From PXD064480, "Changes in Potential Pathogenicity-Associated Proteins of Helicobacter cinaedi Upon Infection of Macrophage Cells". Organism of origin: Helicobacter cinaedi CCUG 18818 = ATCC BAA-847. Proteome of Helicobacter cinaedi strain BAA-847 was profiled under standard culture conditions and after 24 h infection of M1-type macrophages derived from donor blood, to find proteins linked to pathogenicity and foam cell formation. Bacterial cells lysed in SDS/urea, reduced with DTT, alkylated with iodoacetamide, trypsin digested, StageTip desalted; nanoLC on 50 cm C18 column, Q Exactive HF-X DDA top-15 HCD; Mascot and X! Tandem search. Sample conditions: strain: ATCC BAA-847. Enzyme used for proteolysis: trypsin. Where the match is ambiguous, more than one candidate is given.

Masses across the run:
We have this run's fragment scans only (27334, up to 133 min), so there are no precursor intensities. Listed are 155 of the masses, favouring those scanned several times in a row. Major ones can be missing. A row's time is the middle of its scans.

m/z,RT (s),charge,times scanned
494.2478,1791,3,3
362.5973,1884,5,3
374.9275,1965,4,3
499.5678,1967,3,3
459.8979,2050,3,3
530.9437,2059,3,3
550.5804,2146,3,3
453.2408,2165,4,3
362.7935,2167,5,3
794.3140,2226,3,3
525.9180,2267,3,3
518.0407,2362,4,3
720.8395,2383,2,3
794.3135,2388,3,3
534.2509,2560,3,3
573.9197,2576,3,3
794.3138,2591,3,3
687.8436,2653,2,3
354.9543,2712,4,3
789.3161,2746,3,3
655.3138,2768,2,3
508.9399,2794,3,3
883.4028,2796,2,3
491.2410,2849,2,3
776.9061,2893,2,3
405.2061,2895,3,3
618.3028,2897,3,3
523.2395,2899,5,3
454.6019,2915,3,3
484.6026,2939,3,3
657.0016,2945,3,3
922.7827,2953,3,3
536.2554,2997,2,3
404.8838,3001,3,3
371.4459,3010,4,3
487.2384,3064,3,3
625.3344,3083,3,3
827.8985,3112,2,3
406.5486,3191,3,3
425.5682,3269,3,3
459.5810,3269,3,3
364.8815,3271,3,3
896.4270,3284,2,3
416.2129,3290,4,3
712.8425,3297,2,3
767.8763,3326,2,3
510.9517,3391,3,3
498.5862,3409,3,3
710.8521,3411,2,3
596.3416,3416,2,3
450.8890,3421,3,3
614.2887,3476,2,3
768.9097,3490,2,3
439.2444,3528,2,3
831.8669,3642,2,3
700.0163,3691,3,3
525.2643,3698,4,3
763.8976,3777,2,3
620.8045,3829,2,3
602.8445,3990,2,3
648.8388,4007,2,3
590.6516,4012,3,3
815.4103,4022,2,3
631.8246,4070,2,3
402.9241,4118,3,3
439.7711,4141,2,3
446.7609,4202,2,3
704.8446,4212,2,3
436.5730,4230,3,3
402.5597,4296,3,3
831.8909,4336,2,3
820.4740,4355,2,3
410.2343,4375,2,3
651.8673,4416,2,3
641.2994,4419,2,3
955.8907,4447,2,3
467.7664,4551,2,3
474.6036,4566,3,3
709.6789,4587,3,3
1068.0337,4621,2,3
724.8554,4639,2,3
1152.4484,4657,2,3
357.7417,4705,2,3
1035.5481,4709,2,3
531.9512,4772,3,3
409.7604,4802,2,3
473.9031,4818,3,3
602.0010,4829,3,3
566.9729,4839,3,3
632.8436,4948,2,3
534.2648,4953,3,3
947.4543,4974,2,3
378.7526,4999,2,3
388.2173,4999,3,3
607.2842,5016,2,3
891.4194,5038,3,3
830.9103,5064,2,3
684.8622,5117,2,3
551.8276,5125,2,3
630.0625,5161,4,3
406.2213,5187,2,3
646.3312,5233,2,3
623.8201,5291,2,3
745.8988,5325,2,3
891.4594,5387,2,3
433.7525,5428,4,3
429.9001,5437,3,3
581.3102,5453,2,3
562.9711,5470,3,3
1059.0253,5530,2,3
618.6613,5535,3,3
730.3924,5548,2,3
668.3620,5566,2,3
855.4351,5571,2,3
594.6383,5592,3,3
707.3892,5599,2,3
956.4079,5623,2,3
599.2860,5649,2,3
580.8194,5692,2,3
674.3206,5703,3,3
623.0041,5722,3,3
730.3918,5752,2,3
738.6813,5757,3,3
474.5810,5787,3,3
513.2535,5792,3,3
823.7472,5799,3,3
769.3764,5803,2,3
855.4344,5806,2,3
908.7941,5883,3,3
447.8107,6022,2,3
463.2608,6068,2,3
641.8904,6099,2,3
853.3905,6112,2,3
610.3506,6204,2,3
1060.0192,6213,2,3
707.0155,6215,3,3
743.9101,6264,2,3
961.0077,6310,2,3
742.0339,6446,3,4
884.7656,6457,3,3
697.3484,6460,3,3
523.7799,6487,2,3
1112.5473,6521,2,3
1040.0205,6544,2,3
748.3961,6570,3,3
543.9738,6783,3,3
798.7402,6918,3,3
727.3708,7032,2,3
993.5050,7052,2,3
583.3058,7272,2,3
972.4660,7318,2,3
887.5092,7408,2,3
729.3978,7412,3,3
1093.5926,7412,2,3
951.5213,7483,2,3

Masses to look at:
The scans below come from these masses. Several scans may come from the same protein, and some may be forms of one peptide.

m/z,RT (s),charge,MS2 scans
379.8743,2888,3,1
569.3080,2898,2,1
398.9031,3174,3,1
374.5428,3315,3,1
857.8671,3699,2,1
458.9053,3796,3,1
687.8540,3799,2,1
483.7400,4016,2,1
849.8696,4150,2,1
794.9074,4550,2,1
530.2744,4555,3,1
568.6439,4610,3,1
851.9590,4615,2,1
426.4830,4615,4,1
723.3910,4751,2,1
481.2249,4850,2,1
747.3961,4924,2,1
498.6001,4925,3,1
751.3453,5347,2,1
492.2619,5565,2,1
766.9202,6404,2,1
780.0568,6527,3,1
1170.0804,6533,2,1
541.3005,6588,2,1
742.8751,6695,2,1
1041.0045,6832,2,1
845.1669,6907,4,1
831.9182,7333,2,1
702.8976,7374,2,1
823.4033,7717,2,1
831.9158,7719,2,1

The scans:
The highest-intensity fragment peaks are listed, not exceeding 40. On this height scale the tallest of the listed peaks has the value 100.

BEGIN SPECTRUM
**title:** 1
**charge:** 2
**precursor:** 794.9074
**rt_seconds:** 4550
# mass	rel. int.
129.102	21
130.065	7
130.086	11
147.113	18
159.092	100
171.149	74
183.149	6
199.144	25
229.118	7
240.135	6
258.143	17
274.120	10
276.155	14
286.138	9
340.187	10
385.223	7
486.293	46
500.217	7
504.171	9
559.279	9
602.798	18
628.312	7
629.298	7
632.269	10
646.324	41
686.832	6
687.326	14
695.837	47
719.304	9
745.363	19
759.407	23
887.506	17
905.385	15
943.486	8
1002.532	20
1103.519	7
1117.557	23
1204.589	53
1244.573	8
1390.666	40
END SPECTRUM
Proposed peptide: VVWSDDKIC(+57.02)PLEK (99%)
From: DnaJ domain-containing protein (HCBAA847_1001, A0AAI8MMX9)
Peaks accounted for: y1+ = 147.113, y2+ = 276.155, y4+ = 486.293, y5+ = 646.324, y6+ = 759.407, y7+ = 887.506, y8+ = 1002.532, y9+ = 1117.557, y9++ = 559.279, y10+ = 1204.589, y10++ = 602.798, y11+ = 1390.666, y11++ = 695.837, b2+ = 199.144, b3+ = 385.223, b8+ = 943.486, b9+ = 1103.519, y1-H2O+ = 129.102, y1-NH3+ = 130.086, y2-H2O+ = 258.143, y5-H2O+ = 628.312, y5-NH3+ = 629.298, y11-H2O++ = 686.832, y11-NH3++ = 687.326, a2+ = 171.149, int. WS = 274.120, int. PLE = 340.187, int. C(+57.02)PLE = 500.217, int. WSDD = 504.171, immonium W = 159.092

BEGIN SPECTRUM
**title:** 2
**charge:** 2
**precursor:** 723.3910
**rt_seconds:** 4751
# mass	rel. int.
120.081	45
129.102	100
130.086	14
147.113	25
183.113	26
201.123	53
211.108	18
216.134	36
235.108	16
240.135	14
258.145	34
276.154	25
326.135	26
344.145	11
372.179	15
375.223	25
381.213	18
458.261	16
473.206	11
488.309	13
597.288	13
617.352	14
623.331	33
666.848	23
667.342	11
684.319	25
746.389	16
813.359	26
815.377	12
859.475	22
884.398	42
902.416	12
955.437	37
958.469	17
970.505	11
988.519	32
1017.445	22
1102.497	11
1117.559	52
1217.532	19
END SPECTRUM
Proposed peptide: LSKEELEEIVEK (99%)
From: DnaJ domain-containing protein (HCBAA847_1001, A0AAI8MMX9)
Peaks accounted for: y1+ = 147.113, y2+ = 276.154, y3+ = 375.223, y4+ = 488.309, y5+ = 617.352, y6+ = 746.389, y7+ = 859.475, y8+ = 988.519, y9+ = 1117.559, y10++ = 623.331, y11++ = 666.848, b2+ = 201.123, b4+ = 458.261, b8+ = 958.469, y1-H2O+ = 129.102, y1-NH3+ = 130.086, y2-H2O+ = 258.145, y8-H2O+ = 970.505, b2-H2O+ = 183.113, int. SK = 216.134, int. EEL = 372.179
Probably mixed in: EVDFAAESSEFSK, 2+, precursor 723.33. Ions: b3+ = 344.145, y3+ = 381.213, y5+ = 597.288, y6+ = 684.319, y7+ = 813.359, y8+ = 884.398, y9+ = 955.437, y10+ = 1102.497, y11+ = 1217.532

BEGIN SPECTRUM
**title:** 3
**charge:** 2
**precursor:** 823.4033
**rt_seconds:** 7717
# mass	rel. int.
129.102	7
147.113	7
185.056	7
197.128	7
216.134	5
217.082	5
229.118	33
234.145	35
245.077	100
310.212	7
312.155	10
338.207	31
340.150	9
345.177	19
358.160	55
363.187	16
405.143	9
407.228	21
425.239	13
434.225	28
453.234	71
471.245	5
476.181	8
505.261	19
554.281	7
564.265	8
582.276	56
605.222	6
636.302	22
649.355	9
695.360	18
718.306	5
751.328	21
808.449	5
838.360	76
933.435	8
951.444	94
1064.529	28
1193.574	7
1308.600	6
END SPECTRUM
Proposed peptide: (-17.03)-QLLDEILSDMAAESK (99%)
From: DnaJ domain-containing protein (HCBAA847_1001, A0AAI8MMX9)
Peaks accounted for: y1+ = 147.113, y2+ = 234.145, y3+ = 363.187, y4+ = 434.225, y5+ = 505.261, y6+ = 636.302, y7+ = 751.328, y8+ = 838.360, y9+ = 951.444, y10+ = 1064.529, y11+ = 1193.574, y12+ = 1308.600, b3+ = 338.207, b4+ = 453.234, b5+ = 582.276, b6+ = 695.360, b7+ = 808.449, y1-H2O+ = 129.102, y2-H2O+ = 216.134, y3-H2O+ = 345.177, y9-H2O+ = 933.435, b5-H2O+ = 564.265, a2+ = 197.128, a3+ = 310.212, a4+ = 425.239, a5+ = 554.281, int. ES = 217.082, int. LD = 229.118, int. DE = 245.077, int. LDE-H2O = 340.150, int. LDE = 358.160, int. SDMA = 405.143, int. LLDE = 471.245

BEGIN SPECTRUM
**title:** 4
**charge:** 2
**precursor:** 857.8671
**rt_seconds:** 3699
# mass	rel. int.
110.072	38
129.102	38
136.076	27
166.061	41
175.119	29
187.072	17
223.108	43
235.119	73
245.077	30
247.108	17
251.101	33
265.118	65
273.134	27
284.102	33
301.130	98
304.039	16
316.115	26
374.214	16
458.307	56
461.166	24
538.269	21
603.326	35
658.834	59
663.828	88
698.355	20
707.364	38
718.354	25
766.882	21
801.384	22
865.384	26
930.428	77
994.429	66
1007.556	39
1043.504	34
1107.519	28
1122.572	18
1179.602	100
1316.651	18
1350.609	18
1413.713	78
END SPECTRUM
Proposed peptide: EYADEIEM(+15.99)DTQQAR (99%)
From: DnaJ domain-containing protein (HCBAA847_1001, A0AAI8MMX9)
Peaks accounted for: y1+ = 175.119, y3+ = 374.214, y5+ = 603.326, y6+ = 718.354, y7+ = 865.384, y8+ = 994.429, y9+ = 1107.519, y7-CH4SO+ = 801.384, y8-CH4SO+ = 930.428, b4-H2O+ = 461.166, a2+ = 265.118, int. ADE = 316.115, immonium Y = 136.076
Probably mixed in: YHPHGDTAVYDALVR, 2+, precursor 857.42. Ions: b2+ = 301.130, y4+ = 458.307, y9+ = 1007.556, y11+ = 1179.602, y13+ = 1413.713

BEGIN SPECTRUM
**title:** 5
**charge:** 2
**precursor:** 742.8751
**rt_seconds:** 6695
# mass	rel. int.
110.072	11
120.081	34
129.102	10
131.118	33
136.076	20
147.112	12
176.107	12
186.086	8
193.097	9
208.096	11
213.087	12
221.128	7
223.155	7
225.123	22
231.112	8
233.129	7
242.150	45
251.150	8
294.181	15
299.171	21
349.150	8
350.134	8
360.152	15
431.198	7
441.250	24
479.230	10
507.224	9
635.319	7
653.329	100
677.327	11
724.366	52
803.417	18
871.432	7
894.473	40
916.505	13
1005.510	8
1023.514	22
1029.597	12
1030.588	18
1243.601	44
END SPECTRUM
Proposed peptide: IQGYEGIAPDFFK (99%)
From: Lipoprotein (HCBAA847_0715, A0AAI8MLV0)
Peaks accounted for: y1+ = 147.112, y2+ = 294.181, y3+ = 441.250, y5+ = 653.329, y6+ = 724.366, y8+ = 894.473, y9+ = 1023.514, y11+ = 1243.601, b2+ = 242.150, b3+ = 299.171, y1-H2O+ = 129.102, y5-H2O+ = 635.319, y9-H2O+ = 1005.510, y12-H2O++ = 677.327, b2-NH3+ = 225.123, int. QG = 186.086, int. PD = 213.087, int. QGY = 349.150, int. GYE = 350.134, int. PDFF = 507.224, immonium F = 120.081, immonium Y = 136.076

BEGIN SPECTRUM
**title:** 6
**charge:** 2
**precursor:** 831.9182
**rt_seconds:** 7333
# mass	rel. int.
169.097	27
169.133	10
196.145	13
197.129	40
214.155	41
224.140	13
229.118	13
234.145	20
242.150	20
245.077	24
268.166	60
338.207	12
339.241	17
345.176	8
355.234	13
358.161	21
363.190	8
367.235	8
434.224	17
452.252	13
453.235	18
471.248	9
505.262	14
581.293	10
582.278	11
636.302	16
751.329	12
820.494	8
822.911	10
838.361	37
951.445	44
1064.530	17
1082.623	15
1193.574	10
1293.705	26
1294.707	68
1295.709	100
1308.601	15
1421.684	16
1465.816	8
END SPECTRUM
Against scan 3, this peptide measures about 17.03 Da heavier. The peaks in common include scan 3's y5+, y6+, y7+, y8+, y9+, y10+, y11+ and y12+. Moved by the same mass: that scan's b3+ to 355.234.
Proposed peptide: QLLDEILSDMAAESK (99%)
From: DnaJ domain-containing protein (HCBAA847_1001, A0AAI8MMX9)
Peaks accounted for: y2+ = 234.145, y3+ = 363.190, y4+ = 434.224, y5+ = 505.262, y6+ = 636.302, y7+ = 751.329, y8+ = 838.361, y9+ = 951.445, y10+ = 1064.530, y11+ = 1193.574, y12+ = 1308.601, y13+ = 1421.684, b2+ = 242.150, b3+ = 355.234, y3-H2O+ = 345.176, b2-H2O+ = 224.140, b3-NH3+ = 338.207, b4-H2O+ = 452.252, b4-NH3+ = 453.235, b5-H2O+ = 581.293, b5-NH3+ = 582.278, a2+ = 214.155, prec-H2O++ = 822.911, int. LD = 229.118, int. DE = 245.077, int. LDE = 358.161, int. LLDE = 471.248

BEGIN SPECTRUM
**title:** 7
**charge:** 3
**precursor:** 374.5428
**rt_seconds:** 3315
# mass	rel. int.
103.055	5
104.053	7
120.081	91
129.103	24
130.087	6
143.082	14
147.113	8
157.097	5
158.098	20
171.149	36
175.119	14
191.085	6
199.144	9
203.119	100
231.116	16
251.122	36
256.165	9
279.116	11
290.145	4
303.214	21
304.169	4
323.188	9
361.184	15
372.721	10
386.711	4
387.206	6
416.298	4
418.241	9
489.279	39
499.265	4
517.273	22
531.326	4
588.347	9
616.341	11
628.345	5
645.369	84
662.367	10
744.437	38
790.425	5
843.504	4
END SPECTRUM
Proposed peptide: FMVVGVADRK (99%)
From: Lipoprotein (HCBAA847_0715, A0AAI8MLV0)
Peaks accounted for: y1+ = 147.113, y2+ = 303.214, y3+ = 418.241, y4+ = 489.279, y5+ = 588.347, y6+ = 645.369, y6++ = 323.188, y7+ = 744.437, y7++ = 372.721, y8+ = 843.504, b2+ = 279.116, y1-H2O+ = 129.103, y1-NH3+ = 130.087, y6-NH3+ = 628.345, a2+ = 251.122, int. VG = 157.097, int. VV-CO = 171.149, int. VV = 199.144, int. MV = 231.116, int. VVG = 256.165, int. MVVG = 387.206, immonium M = 104.053, immonium F = 120.081

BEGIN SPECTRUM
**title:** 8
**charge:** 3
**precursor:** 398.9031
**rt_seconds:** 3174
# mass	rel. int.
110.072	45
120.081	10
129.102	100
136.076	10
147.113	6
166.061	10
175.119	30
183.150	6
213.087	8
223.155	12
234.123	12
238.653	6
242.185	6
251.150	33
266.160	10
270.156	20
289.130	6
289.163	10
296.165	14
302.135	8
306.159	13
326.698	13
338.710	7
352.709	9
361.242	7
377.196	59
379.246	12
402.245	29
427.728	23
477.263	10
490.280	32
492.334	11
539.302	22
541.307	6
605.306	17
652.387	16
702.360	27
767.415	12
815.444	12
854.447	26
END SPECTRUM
Proposed peptide: LKVSDLHLNR (99%)
From: Lipoprotein (HCBAA847_0715, A0AAI8MLV0)
Peaks accounted for: y1+ = 175.119, y2+ = 289.163, y3+ = 402.245, y4+ = 539.302, y4++ = 270.156, y5+ = 652.387, y5++ = 326.698, y6+ = 767.415, y7+ = 854.447, y7++ = 427.728, y8++ = 477.263, y9++ = 541.307, b2+ = 242.185, int. VSD = 302.135, immonium H = 110.072

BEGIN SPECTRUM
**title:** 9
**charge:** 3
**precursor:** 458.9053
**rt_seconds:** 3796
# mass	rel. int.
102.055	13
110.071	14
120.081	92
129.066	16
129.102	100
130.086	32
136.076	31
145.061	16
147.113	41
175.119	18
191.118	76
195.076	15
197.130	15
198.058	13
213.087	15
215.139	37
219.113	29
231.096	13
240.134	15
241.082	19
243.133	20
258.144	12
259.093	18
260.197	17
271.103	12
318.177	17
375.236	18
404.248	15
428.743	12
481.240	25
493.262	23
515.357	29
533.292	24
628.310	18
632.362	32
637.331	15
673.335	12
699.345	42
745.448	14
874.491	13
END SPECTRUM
Proposed peptide: EELEEIVEKEK (99%)
From: DnaJ domain-containing protein (HCBAA847_1001, A0AAI8MMX9)
Peaks accounted for: y1+ = 147.113, y3+ = 404.248, y4+ = 533.292, y5+ = 632.362, y6+ = 745.448, y7+ = 874.491, b2+ = 259.093, y1-H2O+ = 129.102, y1-NH3+ = 130.086, y2-H2O+ = 258.144, y7-H2O++ = 428.743, y8-H2O++ = 493.262, b2-H2O+ = 241.082, a1+ = 102.055, a2+ = 231.096
Probably mixed in: AFAFYGNK, 2+, precursor 459.23. Ions: b2+ = 219.113, y3+ = 318.177, y4+ = 481.240, y5+ = 628.310, y6+ = 699.345

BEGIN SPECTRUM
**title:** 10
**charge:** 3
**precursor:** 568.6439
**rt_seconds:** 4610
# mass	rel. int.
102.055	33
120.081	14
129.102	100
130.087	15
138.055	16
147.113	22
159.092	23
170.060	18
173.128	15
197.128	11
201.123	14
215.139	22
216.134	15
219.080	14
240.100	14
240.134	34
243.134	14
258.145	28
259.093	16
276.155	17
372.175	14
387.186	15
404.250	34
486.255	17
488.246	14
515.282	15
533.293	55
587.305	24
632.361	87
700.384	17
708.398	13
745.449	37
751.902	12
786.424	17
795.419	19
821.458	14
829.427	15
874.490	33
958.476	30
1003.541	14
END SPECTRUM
Proposed peptide: LSKEELEEIVEKEK via the M+1 peak (99%)
From: DnaJ domain-containing protein (HCBAA847_1001, A0AAI8MMX9)
Peaks accounted for: y1+ = 147.113, y2+ = 276.155, y3+ = 404.250, y4+ = 533.293, y5+ = 632.361, y6+ = 745.449, y7+ = 874.490, y8+ = 1003.541, y12++ = 751.902, y13++ = 795.419, b2+ = 201.123, b5+ = 587.305, b6+ = 700.384, b7+ = 829.427, b8+ = 958.476, y1-H2O+ = 129.102, y1-NH3+ = 130.087, y2-H2O+ = 258.145, y4-H2O+ = 515.282, a2+ = 173.128, int. EL-CO = 215.139, int. SK = 216.134, int. EL = 243.134, int. EE = 259.093, int. EEL = 372.175, int. KEE = 387.186, int. VEKE = 486.255, immonium E = 102.055

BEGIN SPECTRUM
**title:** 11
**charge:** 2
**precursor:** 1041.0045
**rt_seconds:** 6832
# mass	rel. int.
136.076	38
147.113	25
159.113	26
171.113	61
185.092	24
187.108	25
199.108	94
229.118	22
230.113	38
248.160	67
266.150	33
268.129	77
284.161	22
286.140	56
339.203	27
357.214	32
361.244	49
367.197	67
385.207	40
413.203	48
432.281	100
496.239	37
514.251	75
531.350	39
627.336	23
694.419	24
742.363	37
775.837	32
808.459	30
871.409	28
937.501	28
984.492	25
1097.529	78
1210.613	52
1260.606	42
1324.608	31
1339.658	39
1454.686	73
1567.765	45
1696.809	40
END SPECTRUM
Proposed peptide: TPSVELDELC(+57.02)ENYVALTK (90%)
From: DnaJ domain-containing protein (HCBAA847_1001, A0AAI8MMX9)
Peaks accounted for: y1+ = 147.113, y2+ = 248.160, y3+ = 361.244, y4+ = 432.281, y5+ = 531.350, y6+ = 694.419, y7+ = 808.459, y8+ = 937.501, y9+ = 1097.529, y10+ = 1210.613, y11+ = 1339.658, y12+ = 1454.686, y13+ = 1567.765, y14+ = 1696.809, b2+ = 199.108, b3+ = 286.140, b4+ = 385.207, b5+ = 514.251, b6+ = 627.336, b7+ = 742.363, b8+ = 871.409, b9+ = 984.492, b3-H2O+ = 268.129, b4-H2O+ = 367.197, b5-H2O+ = 496.239, a2+ = 171.113, a4+ = 357.214, int. SV-CO = 159.113, int. PS = 185.092, int. SV = 187.108, int. VE = 229.118, int. PSV-H2O = 266.150, int. PSV = 284.161, int. PSVE = 413.203, immonium Y = 136.076

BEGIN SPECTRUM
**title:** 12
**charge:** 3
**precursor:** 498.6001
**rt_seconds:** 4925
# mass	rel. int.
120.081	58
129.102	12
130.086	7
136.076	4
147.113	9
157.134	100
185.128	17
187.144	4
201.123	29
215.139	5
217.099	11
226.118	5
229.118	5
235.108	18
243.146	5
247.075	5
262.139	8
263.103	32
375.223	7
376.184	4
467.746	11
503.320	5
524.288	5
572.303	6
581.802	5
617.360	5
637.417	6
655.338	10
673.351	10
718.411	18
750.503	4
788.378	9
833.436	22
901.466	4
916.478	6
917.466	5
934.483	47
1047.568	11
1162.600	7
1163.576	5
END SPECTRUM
Proposed peptide: AIFDITDTNKLDK (99%)
From: DnaJ domain-containing protein (HCBAA847_1001, A0AAI8MMX9)
Peaks accounted for: y1+ = 147.113, y2+ = 262.139, y3+ = 375.223, y4+ = 503.320, y5+ = 617.360, y6+ = 718.411, y7+ = 833.436, y8+ = 934.483, y8++ = 467.746, y9+ = 1047.568, y9++ = 524.288, y10+ = 1162.600, y10++ = 581.802, y11++ = 655.338, b2+ = 185.128, y1-H2O+ = 129.102, y1-NH3+ = 130.086, y8-H2O+ = 916.478, y8-NH3+ = 917.466, a2+ = 157.134, int. IT-CO = 187.144, int. DI-CO = 201.123, int. IT = 215.139, int. DI = 229.118, int. FD-CO = 235.108, int. NK = 243.146, int. FD = 263.103, int. IFD = 376.184, immonium F = 120.081

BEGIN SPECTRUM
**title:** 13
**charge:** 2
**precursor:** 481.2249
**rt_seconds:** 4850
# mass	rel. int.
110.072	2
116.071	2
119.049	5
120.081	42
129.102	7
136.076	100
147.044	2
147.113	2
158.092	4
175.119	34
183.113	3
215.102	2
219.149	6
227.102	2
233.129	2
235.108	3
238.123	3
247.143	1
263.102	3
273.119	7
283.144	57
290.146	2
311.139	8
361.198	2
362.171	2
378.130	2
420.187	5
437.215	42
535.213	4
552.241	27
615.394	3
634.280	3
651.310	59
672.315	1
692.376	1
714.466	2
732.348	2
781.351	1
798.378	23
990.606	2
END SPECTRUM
Proposed peptide: YFVDFDR (99%)
From: Lipoprotein (HCBAA847_0715, A0AAI8MLV0)
Peaks accounted for: y1+ = 175.119, y2+ = 290.146, y3+ = 437.215, y4+ = 552.241, y5+ = 651.310, y6+ = 798.378, b2+ = 311.139, y1-NH3+ = 158.092, y2-NH3+ = 273.119, y3-NH3+ = 420.187, y4-NH3+ = 535.213, y5-NH3+ = 634.280, y6-NH3+ = 781.351, a2+ = 283.144, int. VD = 215.102, int. FV-CO = 219.149, int. DF-CO = 235.108, int. FV = 247.143, int. DF = 263.102, int. FVD = 362.171, int. DFD = 378.130, immonium F = 120.081, immonium Y = 136.076

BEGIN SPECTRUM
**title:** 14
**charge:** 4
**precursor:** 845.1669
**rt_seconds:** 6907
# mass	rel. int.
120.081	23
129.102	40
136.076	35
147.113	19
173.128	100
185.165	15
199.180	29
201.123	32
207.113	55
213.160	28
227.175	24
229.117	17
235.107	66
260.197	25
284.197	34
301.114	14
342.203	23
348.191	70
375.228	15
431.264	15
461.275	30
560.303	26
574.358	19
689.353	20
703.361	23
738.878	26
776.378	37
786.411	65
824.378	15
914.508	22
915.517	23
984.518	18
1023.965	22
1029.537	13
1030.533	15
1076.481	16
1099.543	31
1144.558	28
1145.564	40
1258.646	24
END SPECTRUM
Proposed peptide: AYLILLDLAESQGQDVGKQEEGNESEGQDIK via the M+1 peak (90%)
From: DnaJ domain-containing protein (HCBAA847_1001, A0AAI8MMX9)
Peaks accounted for: y1+ = 147.113, y2+ = 260.197, y5+ = 560.303, y7+ = 776.378, y10+ = 1076.481, y15++ = 824.378, y19++ = 1023.965, b2+ = 235.107, b3+ = 348.191, b4+ = 461.275, b5+ = 574.358, y1-H2O+ = 129.102, a2+ = 207.113, int. GQD = 301.114, int. LLD = 342.203, immonium Y = 136.076

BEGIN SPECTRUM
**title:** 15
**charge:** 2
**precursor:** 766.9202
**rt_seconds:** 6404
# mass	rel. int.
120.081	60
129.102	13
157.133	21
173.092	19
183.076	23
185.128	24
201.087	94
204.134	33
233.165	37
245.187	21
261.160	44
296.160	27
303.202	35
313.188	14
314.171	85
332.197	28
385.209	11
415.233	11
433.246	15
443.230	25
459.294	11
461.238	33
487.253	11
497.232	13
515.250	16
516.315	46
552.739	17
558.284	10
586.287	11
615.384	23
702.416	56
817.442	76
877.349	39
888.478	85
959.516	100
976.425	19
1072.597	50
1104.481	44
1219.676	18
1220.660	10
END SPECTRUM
Proposed peptide: no peptide assigned

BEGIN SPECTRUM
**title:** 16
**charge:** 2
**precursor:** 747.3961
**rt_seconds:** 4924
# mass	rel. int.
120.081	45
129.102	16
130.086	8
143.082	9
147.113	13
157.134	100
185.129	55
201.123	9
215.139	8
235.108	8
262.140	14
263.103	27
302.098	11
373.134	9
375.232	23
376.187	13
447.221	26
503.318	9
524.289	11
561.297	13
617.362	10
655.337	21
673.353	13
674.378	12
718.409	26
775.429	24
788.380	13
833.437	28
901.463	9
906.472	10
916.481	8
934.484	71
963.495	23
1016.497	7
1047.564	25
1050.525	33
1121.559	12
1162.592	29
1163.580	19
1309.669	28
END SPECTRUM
The same neutral mass as scan 12, in a different charge state and at about the same time. The peaks in common include scan 12's y5+, y6+, y7+, y8+, y9+, y9++, y10+ and y11++.
Proposed peptide: AIFDITDTNKLDK (99%)
From: DnaJ domain-containing protein (HCBAA847_1001, A0AAI8MMX9)
Peaks accounted for: y1+ = 147.113, y2+ = 262.140, y4+ = 503.318, y5+ = 617.362, y6+ = 718.409, y7+ = 833.437, y8+ = 934.484, y9+ = 1047.564, y9++ = 524.289, y10+ = 1162.592, y11+ = 1309.669, y11++ = 655.337, b2+ = 185.129, b4+ = 447.221, y1-H2O+ = 129.102, y1-NH3+ = 130.086, y8-H2O+ = 916.481, a2+ = 157.134, int. IT = 215.139, int. FD-CO = 235.108, int. FD = 263.103, int. IFD = 376.187, immonium F = 120.081
Probably mixed in: AADDASGMTIADSLR, 2+, precursor 747.35. Ions: b2+ = 143.082, b4+ = 373.134, y3+ = 375.232, y5+ = 561.297, y7+ = 775.429, y8+ = 906.472, y9+ = 963.495, y10+ = 1050.525, y11+ = 1121.559

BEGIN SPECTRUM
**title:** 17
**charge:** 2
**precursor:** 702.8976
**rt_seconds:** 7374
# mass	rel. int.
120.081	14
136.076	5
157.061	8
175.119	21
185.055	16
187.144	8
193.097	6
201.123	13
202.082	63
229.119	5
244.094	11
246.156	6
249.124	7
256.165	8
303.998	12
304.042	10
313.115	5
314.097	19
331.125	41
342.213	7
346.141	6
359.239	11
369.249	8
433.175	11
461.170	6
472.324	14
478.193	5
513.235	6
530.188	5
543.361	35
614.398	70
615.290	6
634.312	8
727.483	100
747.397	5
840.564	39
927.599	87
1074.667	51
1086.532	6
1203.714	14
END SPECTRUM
Proposed peptide: SNEFSILAAIIAR (99%)
From: DnaJ domain-containing protein (HCBAA847_1001, A0AAI8MMX9)
Peaks accounted for: y1+ = 175.119, y2+ = 246.156, y3+ = 359.239, y4+ = 472.324, y5+ = 543.361, y6+ = 614.398, y7+ = 727.483, y8+ = 840.564, y9+ = 927.599, y10+ = 1074.667, y11+ = 1203.714, b2+ = 202.082, b3+ = 331.125, b4+ = 478.193, y3-NH3+ = 342.213, b2-NH3+ = 185.055, b3-H2O+ = 313.115, b3-NH3+ = 314.097, b4-NH3+ = 461.170, int. SI = 201.123, int. NE = 244.094, int. LAA = 256.165, int. ILAA = 369.249, immonium F = 120.081

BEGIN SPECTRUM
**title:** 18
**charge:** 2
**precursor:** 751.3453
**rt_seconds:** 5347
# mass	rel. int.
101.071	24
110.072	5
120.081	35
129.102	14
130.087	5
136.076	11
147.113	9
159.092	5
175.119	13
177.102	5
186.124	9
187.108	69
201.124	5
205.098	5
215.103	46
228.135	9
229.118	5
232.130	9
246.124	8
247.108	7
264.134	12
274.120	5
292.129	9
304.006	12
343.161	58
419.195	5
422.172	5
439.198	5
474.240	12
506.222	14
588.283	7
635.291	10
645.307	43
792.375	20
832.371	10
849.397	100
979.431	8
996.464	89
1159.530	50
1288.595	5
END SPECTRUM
Proposed peptide: DVQYFGFGNANNR (99%)
From: Uncharacterized protein (HCBAA847_2279, A0AAI8QI63)
Peaks accounted for: y1+ = 175.119, y4+ = 474.240, y5+ = 588.283, y6+ = 645.307, y7+ = 792.375, y8+ = 849.397, y9+ = 996.464, y10+ = 1159.530, b2+ = 215.103, b3+ = 343.161, b4+ = 506.222, y8-NH3+ = 832.371, y9-NH3+ = 979.431, a2+ = 187.108, int. FG-CO = 177.102, int. FG = 205.098, int. VQ = 228.135, int. QY-CO = 264.134, int. QY = 292.129, int. QYF = 439.198, immonium Q = 101.071, immonium F = 120.081, immonium Y = 136.076

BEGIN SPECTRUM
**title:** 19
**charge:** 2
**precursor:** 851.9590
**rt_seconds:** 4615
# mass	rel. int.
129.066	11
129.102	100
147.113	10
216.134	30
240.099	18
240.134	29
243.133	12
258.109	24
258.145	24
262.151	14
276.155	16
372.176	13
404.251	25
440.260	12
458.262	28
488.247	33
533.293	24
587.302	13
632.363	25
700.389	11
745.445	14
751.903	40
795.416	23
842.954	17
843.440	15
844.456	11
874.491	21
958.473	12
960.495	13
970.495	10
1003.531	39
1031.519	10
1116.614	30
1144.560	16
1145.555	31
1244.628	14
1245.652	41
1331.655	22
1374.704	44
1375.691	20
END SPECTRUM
Relative to scan 2, this peptide measures about 257.14 Da heavier. Shared peaks include that scan's b4+, b8+, y1+ and y2+. Shifted by that mass: scan 2's y3+ to 632.363 (y5+ here), y4+ to 745.445 (y6+ here), y5+ to 874.491 (y7+ here), y6+ to 1003.531 (y8+ here), y7+ to 1116.614 (y9+ here).
Proposed peptide: LSKEELEEIVEKEK (99%)
From: DnaJ domain-containing protein (HCBAA847_1001, A0AAI8MMX9)
Peaks accounted for: y1+ = 147.113, y2+ = 276.155, y3+ = 404.251, y4+ = 533.293, y5+ = 632.363, y6+ = 745.445, y7+ = 874.491, y8+ = 1003.531, y9+ = 1116.614, y10+ = 1245.652, y11+ = 1374.704, y12++ = 751.903, y13++ = 795.416, b4+ = 458.262, b5+ = 587.302, b6+ = 700.389, b8+ = 958.473, y1-H2O+ = 129.102, y2-H2O+ = 258.145, prec-H2O++ = 842.954, prec-NH3++ = 843.440, int. SK = 216.134, int. EL = 243.133, int. EEL = 372.176

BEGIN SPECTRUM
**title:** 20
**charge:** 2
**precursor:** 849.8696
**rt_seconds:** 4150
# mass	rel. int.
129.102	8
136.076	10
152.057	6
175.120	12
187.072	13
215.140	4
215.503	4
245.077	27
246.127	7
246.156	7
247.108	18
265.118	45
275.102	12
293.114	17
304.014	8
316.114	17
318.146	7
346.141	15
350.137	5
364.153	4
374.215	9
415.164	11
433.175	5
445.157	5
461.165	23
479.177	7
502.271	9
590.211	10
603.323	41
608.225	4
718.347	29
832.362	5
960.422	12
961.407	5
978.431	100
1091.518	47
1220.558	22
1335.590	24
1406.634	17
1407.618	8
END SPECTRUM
Against scan 4, the neutral mass is about 16.00 Da lighter. The peaks in common include that scan's y1+, y3+, y5+ and y6+. Moved by the same mass: that scan's y8+ to 978.431, y9+ to 1091.518.
Proposed peptide: EYADEIEMDTQQAR (99%)
From: DnaJ domain-containing protein (HCBAA847_1001, A0AAI8MMX9)
Peaks accounted for: y1+ = 175.120, y2+ = 246.156, y3+ = 374.215, y4+ = 502.271, y5+ = 603.323, y6+ = 718.347, y8+ = 978.431, y9+ = 1091.518, y10+ = 1220.558, y11+ = 1335.590, y12+ = 1406.634, b2+ = 293.114, b3+ = 364.153, b4+ = 479.177, b5+ = 608.225, y7-NH3+ = 832.362, y8-H2O+ = 960.422, y8-NH3+ = 961.407, b2-H2O+ = 275.102, b3-H2O+ = 346.141, b4-H2O+ = 461.165, b5-H2O+ = 590.211, a2+ = 265.118, int. AD = 187.072, int. DE = 245.077, int. ADE = 316.114, int. YAD = 350.137, immonium Y = 136.076

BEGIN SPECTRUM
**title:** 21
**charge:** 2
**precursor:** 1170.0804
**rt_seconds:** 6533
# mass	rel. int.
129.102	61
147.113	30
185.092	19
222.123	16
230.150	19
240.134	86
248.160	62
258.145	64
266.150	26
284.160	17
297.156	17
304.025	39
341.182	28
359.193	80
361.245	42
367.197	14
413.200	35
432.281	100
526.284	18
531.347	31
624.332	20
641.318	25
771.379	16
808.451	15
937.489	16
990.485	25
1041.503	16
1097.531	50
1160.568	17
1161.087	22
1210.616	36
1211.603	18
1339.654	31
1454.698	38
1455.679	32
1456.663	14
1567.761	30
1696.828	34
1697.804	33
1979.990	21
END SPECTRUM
Proposed peptide: EKTPSVELDELC(+57.02)ENYVALTK via the M+1 peak (99%)
From: DnaJ domain-containing protein (HCBAA847_1001, A0AAI8MMX9)
Peaks accounted for: y1+ = 147.113, y2+ = 248.160, y3+ = 361.245, y4+ = 432.281, y5+ = 531.347, y7+ = 808.451, y8+ = 937.489, y9+ = 1097.531, y10+ = 1210.616, y11+ = 1339.654, y12+ = 1454.698, y13+ = 1567.761, y14+ = 1696.828, y17++ = 990.485, b2+ = 258.145, b3+ = 359.193, b7+ = 771.379, y1-H2O+ = 129.102, b2-H2O+ = 240.134, b3-H2O+ = 341.182, b6-H2O+ = 624.332, a2+ = 230.150, prec-H2O++ = 1160.568, int. PS = 185.092, int. PSV-H2O = 266.150, int. PSV = 284.160, int. PSVE = 413.200, int. PSVEL = 526.284, int. PSVELD = 641.318

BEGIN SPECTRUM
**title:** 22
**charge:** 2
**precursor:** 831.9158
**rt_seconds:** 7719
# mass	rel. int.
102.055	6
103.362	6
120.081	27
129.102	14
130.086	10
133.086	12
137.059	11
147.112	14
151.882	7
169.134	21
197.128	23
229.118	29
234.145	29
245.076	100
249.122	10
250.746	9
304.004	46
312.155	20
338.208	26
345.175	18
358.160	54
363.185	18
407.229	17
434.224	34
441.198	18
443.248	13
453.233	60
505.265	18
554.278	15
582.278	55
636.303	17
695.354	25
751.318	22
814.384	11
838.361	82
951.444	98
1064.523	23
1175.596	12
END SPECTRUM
The same precursor as scan 6, but 6 min later. Recurring here: scan 6's y3+, y4+, y5+, y6+, y7+, y8+, y9+ and y10+.
Proposed peptide: QLLDEILSDMAAESK (99%)
From: DnaJ domain-containing protein (HCBAA847_1001, A0AAI8MMX9)
Peaks accounted for: y1+ = 147.112, y2+ = 234.145, y3+ = 363.185, y4+ = 434.224, y5+ = 505.265, y6+ = 636.303, y7+ = 751.318, y8+ = 838.361, y9+ = 951.444, y10+ = 1064.523, y1-H2O+ = 129.102, y1-NH3+ = 130.086, y3-H2O+ = 345.175, b3-NH3+ = 338.208, b4-NH3+ = 453.233, b5-NH3+ = 582.278, b6-NH3+ = 695.354, int. LD = 229.118, int. DE = 245.076, int. LDE = 358.160, int. EILS = 443.248, immonium E = 102.055

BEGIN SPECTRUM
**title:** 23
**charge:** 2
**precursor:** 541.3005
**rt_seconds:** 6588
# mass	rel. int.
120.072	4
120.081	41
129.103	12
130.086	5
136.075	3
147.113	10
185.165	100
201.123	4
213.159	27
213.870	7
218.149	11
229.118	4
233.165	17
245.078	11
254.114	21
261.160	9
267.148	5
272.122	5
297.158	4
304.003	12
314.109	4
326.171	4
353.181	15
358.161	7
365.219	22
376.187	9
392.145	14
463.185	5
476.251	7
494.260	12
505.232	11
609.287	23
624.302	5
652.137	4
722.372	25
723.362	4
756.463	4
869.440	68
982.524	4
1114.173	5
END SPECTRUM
Proposed peptide: VIFLDEFAK (99%)
From: Uncharacterized protein (HCBAA847_2279, A0AAI8QI63)
Peaks accounted for: y1+ = 147.113, y2+ = 218.149, y3+ = 365.219, y4+ = 494.260, y5+ = 609.287, y6+ = 722.372, y7+ = 869.440, y8+ = 982.524, b2+ = 213.159, y1-H2O+ = 129.103, y1-NH3+ = 130.086, y2-NH3+ = 201.123, y4-H2O+ = 476.251, a2+ = 185.165, int. LD = 229.118, int. IF-CO = 233.165, int. DE = 245.078, int. IF = 261.160, int. LDE = 358.161, int. FLD = 376.187, int. DEF = 392.145, int. DEFA = 463.185, int. FLDE = 505.232, immonium F = 120.081

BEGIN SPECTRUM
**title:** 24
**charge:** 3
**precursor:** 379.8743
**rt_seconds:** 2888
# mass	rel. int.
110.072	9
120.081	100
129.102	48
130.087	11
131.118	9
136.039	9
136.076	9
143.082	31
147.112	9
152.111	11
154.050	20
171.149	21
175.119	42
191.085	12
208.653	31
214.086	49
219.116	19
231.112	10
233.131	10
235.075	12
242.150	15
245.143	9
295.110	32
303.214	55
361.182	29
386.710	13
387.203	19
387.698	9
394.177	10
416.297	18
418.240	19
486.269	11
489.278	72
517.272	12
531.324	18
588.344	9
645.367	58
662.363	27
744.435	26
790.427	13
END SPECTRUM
Relative to scan 7, the neutral mass is about 15.99 Da heavier. Shared peaks include that scan's y1+, y2+, y3+, y4+, y5+, y6+ and y7+. Moved by the same mass: that scan's b2+ to 295.110.
Proposed peptide: FM(+15.99)VVGVADRK (99%)
From: Lipoprotein (HCBAA847_0715, A0AAI8MLV0)
Peaks accounted for: y1+ = 147.112, y2+ = 303.214, y2++ = 152.111, y3+ = 418.240, y4+ = 489.278, y4++ = 245.143, y5+ = 588.344, y6+ = 645.367, y7+ = 744.435, b2+ = 295.110, b3+ = 394.177, y1-H2O+ = 129.102, y1-NH3+ = 130.087, b2-CH4SO+ = 231.112, b5-CH4SO+ = 486.269, immonium F = 120.081
Probably mixed in: SM(+15.99)IQMDIKR, 3+, precursor 379.86. Ions: y1+ = 175.119, b2+ = 235.075, y3+ = 416.297, y4+ = 531.324, y5+ = 662.363, y6+ = 790.427

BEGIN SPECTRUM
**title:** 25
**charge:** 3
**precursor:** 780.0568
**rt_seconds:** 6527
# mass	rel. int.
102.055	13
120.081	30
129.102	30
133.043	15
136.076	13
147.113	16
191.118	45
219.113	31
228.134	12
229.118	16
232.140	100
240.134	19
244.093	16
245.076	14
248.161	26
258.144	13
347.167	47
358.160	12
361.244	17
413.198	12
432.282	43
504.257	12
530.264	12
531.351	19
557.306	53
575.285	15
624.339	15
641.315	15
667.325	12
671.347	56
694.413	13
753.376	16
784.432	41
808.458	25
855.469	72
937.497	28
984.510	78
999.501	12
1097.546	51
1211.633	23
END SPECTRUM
Relative to scan 11, the neutral mass is about 257.15 Da heavier. Shared peaks include scan 11's y1+, y2+, y3+, y4+, y5+, y6+, y7+ and y8+. Shifted by that mass: that scan's b7+ to 999.501 (b9+ here).
Proposed peptide: EKTPSVELDELC(+57.02)ENYVALTK (99%)
From: DnaJ domain-containing protein (HCBAA847_1001, A0AAI8MMX9)
Peaks accounted for: y1+ = 147.113, y2+ = 248.161, y3+ = 361.244, y4+ = 432.282, y5+ = 531.351, y6+ = 694.413, y7+ = 808.458, y8+ = 937.497, b2+ = 258.144, b9+ = 999.501, y1-H2O+ = 129.102, b2-H2O+ = 240.134, b6-H2O+ = 624.339, b7-H2O+ = 753.376, a1+ = 102.055, int. ELD = 358.160, int. PSVELD = 641.315, immonium C(cam) = 133.043, immonium Y = 136.076

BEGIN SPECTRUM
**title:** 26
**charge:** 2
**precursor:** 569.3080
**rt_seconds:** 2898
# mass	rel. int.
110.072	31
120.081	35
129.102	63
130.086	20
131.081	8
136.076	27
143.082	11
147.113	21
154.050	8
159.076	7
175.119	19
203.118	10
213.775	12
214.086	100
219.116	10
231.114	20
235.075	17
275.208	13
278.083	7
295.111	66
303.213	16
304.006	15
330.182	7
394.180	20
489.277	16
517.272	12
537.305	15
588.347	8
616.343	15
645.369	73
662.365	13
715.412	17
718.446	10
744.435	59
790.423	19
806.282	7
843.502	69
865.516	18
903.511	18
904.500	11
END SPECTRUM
Same neutral mass as scan 24, in a different charge state and at about the same time. Recurring here: that scan's b2+, b3+, y1+, y2+, y4+, y5+, y6+ and y7+.
Proposed peptide: FM(+15.99)VVGVADRK (99%)
From: Lipoprotein (HCBAA847_0715, A0AAI8MLV0)
Peaks accounted for: y1+ = 147.113, y2+ = 303.213, y4+ = 489.277, y5+ = 588.347, y6+ = 645.369, y7+ = 744.435, y8+ = 843.502, b2+ = 295.111, b3+ = 394.180, y1-H2O+ = 129.102, y1-NH3+ = 130.086, b2-CH4SO+ = 231.114, b3-CH4SO+ = 330.182, prec-CH4SO++ = 537.305, immonium F = 120.081

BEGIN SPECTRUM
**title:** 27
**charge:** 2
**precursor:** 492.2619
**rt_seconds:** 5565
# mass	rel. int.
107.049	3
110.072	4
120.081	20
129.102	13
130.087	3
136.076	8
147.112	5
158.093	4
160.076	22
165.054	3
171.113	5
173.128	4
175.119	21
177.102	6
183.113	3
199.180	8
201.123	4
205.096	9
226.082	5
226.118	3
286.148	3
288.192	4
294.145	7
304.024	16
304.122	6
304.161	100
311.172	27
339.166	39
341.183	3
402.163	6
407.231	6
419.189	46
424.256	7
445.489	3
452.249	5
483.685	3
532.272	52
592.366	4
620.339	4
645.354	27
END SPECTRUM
Proposed peptide: (-17.03)-QNLLIDER (99%)
From: Lipoprotein (HCBAA847_0715, A0AAI8MLV0)
Peaks accounted for: y1+ = 175.119, y2+ = 304.161, y3+ = 419.189, y4+ = 532.272, y5+ = 645.354, b2+ = 226.082, b3+ = 339.166, b4+ = 452.249, y1-NH3+ = 158.093, y2-H2O+ = 286.148, y3-NH3+ = 402.163, a3+ = 311.172, a4+ = 424.256

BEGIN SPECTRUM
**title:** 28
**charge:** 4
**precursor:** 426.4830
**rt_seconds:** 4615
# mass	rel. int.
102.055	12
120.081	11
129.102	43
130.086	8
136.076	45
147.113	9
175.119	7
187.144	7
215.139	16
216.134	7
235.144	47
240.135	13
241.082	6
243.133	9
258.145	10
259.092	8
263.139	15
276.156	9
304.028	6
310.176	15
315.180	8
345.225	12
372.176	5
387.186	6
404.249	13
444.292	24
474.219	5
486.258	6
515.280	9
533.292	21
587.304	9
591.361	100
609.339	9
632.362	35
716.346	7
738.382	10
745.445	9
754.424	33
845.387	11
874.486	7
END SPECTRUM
The same neutral mass as scan 19, at another charge and at about the same time. Shared peaks include that scan's b5+, y1+, y2+, y3+, y4+, y5+, y6+ and y7+.
Proposed peptide: LSKEELEEIVEKEK (99%)
From: DnaJ domain-containing protein (HCBAA847_1001, A0AAI8MMX9)
Peaks accounted for: y1+ = 147.113, y2+ = 276.156, y3+ = 404.249, y4+ = 533.292, y5+ = 632.362, y6+ = 745.445, y7+ = 874.486, b5+ = 587.304, y1-H2O+ = 129.102, y1-NH3+ = 130.086, y2-H2O+ = 258.145, y4-H2O+ = 515.280, int. EEL = 372.176, int. KEE = 387.186, int. SKEE = 474.219, int. VEKE = 486.258, immonium E = 102.055

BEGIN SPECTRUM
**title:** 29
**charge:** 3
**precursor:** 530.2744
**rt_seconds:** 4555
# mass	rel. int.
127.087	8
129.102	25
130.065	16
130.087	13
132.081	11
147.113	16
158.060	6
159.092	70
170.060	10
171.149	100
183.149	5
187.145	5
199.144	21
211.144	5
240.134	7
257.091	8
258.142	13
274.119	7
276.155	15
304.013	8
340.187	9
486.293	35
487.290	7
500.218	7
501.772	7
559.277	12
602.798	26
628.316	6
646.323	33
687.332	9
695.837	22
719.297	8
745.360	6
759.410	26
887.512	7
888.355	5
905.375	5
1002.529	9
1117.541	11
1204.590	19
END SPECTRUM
The same neutral mass as scan 1, in a different charge state and at about the same time. Recurring here: scan 1's y4+, y5+, y6+, y8+, y9++, y10+, y10++ and y11++.
Proposed peptide: VVWSDDKIC(+57.02)PLEK (99%)
From: DnaJ domain-containing protein (HCBAA847_1001, A0AAI8MMX9)
Peaks accounted for: y1+ = 147.113, y2+ = 276.155, y4+ = 486.293, y5+ = 646.323, y6+ = 759.410, y8+ = 1002.529, y8++ = 501.772, y9++ = 559.277, y10+ = 1204.590, y10++ = 602.798, y11++ = 695.837, b2+ = 199.144, y1-H2O+ = 129.102, y1-NH3+ = 130.087, y2-H2O+ = 258.142, y5-H2O+ = 628.316, y11-NH3++ = 687.332, a2+ = 171.149, int. PL-CO = 183.149, int. PL = 211.144, int. WS = 274.119, int. PLE = 340.187, int. C(+57.02)PLE = 500.218, immonium W = 159.092

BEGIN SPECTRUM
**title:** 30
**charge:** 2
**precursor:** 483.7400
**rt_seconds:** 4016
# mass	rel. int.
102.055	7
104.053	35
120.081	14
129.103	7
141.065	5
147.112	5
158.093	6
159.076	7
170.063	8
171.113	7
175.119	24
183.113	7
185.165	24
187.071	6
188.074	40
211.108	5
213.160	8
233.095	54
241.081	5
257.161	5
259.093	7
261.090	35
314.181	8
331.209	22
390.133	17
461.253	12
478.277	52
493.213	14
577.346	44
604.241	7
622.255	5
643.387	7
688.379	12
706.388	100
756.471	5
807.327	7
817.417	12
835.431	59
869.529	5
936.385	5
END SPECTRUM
Proposed peptide: MEEVFGVR (99%)
From: Lipoprotein (HCBAA847_0715, A0AAI8MLV0)
Peaks accounted for: y1+ = 175.119, y3+ = 331.209, y4+ = 478.277, y5+ = 577.346, y6+ = 706.388, y7+ = 835.431, b2+ = 261.090, b3+ = 390.133, y1-NH3+ = 158.093, y2-NH3+ = 257.161, y3-NH3+ = 314.181, y4-NH3+ = 461.253, y6-H2O+ = 688.379, y7-H2O+ = 817.417, a2+ = 233.095, int. EE-H2O = 241.081, int. EE = 259.093, immonium E = 102.055, immonium M = 104.053, immonium F = 120.081

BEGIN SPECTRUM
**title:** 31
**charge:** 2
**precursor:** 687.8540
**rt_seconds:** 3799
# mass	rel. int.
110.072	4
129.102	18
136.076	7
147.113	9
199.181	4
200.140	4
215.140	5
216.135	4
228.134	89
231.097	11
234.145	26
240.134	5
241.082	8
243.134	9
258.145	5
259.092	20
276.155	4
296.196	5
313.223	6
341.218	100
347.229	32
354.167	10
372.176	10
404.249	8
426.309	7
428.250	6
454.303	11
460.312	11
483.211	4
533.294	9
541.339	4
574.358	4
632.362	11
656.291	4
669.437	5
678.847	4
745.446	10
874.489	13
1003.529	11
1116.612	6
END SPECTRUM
The same neutral mass as scan 9, at another charge and at about the same time. The peaks in common include scan 9's b2+, y1+, y3+, y4+, y5+, y6+ and y7+.
Proposed peptide: EELEEIVEKEK (99%)
From: DnaJ domain-containing protein (HCBAA847_1001, A0AAI8MMX9)
Peaks accounted for: y1+ = 147.113, y2+ = 276.155, y3+ = 404.249, y4+ = 533.294, y5+ = 632.362, y6+ = 745.446, y7+ = 874.489, y8+ = 1003.529, y9+ = 1116.612, b2+ = 259.092, b3+ = 372.176, y1-H2O+ = 129.102, y2-H2O+ = 258.145, b2-H2O+ = 241.082, b3-H2O+ = 354.167, b4-H2O+ = 483.211, a2+ = 231.097, prec-H2O++ = 678.847

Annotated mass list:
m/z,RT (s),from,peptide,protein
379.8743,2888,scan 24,FM(+15.99)VVGVADRK,Lipoprotein (A0AAI8MLV0)
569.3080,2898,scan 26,FM(+15.99)VVGVADRK,Lipoprotein (A0AAI8MLV0)
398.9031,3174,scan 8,LKVSDLHLNR,Lipoprotein (A0AAI8MLV0)
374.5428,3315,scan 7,FMVVGVADRK,Lipoprotein (A0AAI8MLV0)
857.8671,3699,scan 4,EYADEIEM(+15.99)DTQQAR,DnaJ domain-containing protein (A0AAI8MMX9)
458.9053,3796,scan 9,EELEEIVEKEK,DnaJ domain-containing protein (A0AAI8MMX9)
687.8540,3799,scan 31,EELEEIVEKEK,DnaJ domain-containing protein (A0AAI8MMX9)
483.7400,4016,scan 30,MEEVFGVR,Lipoprotein (A0AAI8MLV0)
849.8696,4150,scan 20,EYADEIEMDTQQAR,DnaJ domain-containing protein (A0AAI8MMX9)
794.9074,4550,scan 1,VVWSDDKIC(+57.02)PLEK,DnaJ domain-containing protein (A0AAI8MMX9)
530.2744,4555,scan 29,VVWSDDKIC(+57.02)PLEK,DnaJ domain-containing protein (A0AAI8MMX9)
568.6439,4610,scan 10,LSKEELEEIVEKEK via the M+1 peak,DnaJ domain-containing protein (A0AAI8MMX9)
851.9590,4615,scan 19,LSKEELEEIVEKEK,DnaJ domain-containing protein (A0AAI8MMX9)
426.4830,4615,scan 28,LSKEELEEIVEKEK,DnaJ domain-containing protein (A0AAI8MMX9)
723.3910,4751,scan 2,LSKEELEEIVEK,DnaJ domain-containing protein (A0AAI8MMX9)
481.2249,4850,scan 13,YFVDFDR,Lipoprotein (A0AAI8MLV0)
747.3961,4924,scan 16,AIFDITDTNKLDK,DnaJ domain-containing protein (A0AAI8MMX9)
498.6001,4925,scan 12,AIFDITDTNKLDK,DnaJ domain-containing protein (A0AAI8MMX9)
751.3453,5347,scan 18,DVQYFGFGNANNR,Uncharacterized protein (A0AAI8QI63)
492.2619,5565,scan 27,(-17.03)-QNLLIDER,Lipoprotein (A0AAI8MLV0)
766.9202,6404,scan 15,unassigned,-
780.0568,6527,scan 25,EKTPSVELDELC(+57.02)ENYVALTK,DnaJ domain-containing protein (A0AAI8MMX9)
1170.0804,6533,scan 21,EKTPSVELDELC(+57.02)ENYVALTK via the M+1 peak,DnaJ domain-containing protein (A0AAI8MMX9)
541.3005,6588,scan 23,VIFLDEFAK,Uncharacterized protein (A0AAI8QI63)
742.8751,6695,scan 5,IQGYEGIAPDFFK,Lipoprotein (A0AAI8MLV0)
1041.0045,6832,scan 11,TPSVELDELC(+57.02)ENYVALTK,DnaJ domain-containing protein (A0AAI8MMX9)
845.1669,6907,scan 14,AYLILLDLAESQGQDVGKQEEGNESEGQDIK via the M+1 peak,DnaJ domain-containing protein (A0AAI8MMX9)
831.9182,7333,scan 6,QLLDEILSDMAAESK,DnaJ domain-containing protein (A0AAI8MMX9)
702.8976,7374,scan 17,SNEFSILAAIIAR,DnaJ domain-containing protein (A0AAI8MMX9)
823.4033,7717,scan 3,(-17.03)-QLLDEILSDMAAESK,DnaJ domain-containing protein (A0AAI8MMX9)
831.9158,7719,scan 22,QLLDEILSDMAAESK,DnaJ domain-containing protein (A0AAI8MMX9)

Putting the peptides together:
- Scans 1, 2, 3, 4, 6, 9, 10, 11, 12, 14, 16, 17, 19, 20, 21, 22, 25, 28, 29 and 31: 11 peptides of DnaJ domain-containing protein (HCBAA847_1001, A0AAI8MMX9). These scans cover residues 65-105, 109-140, 195-221 and 263-293 of its 303 residues.
- Scans 5, 7, 8, 13, 24, 26, 27 and 30: 6 peptides of Lipoprotein (HCBAA847_0715, A0AAI8MLV0). These scans cover residues 492-504, 507-514, 522-538, 542-549 and 595-604 of its 663 residues.
- Scans 18 and 23: 2 peptides of Uncharacterized protein (HCBAA847_2279, A0AAI8QI63). These scans cover residues 68-80 and 170-178 of its 206 residues.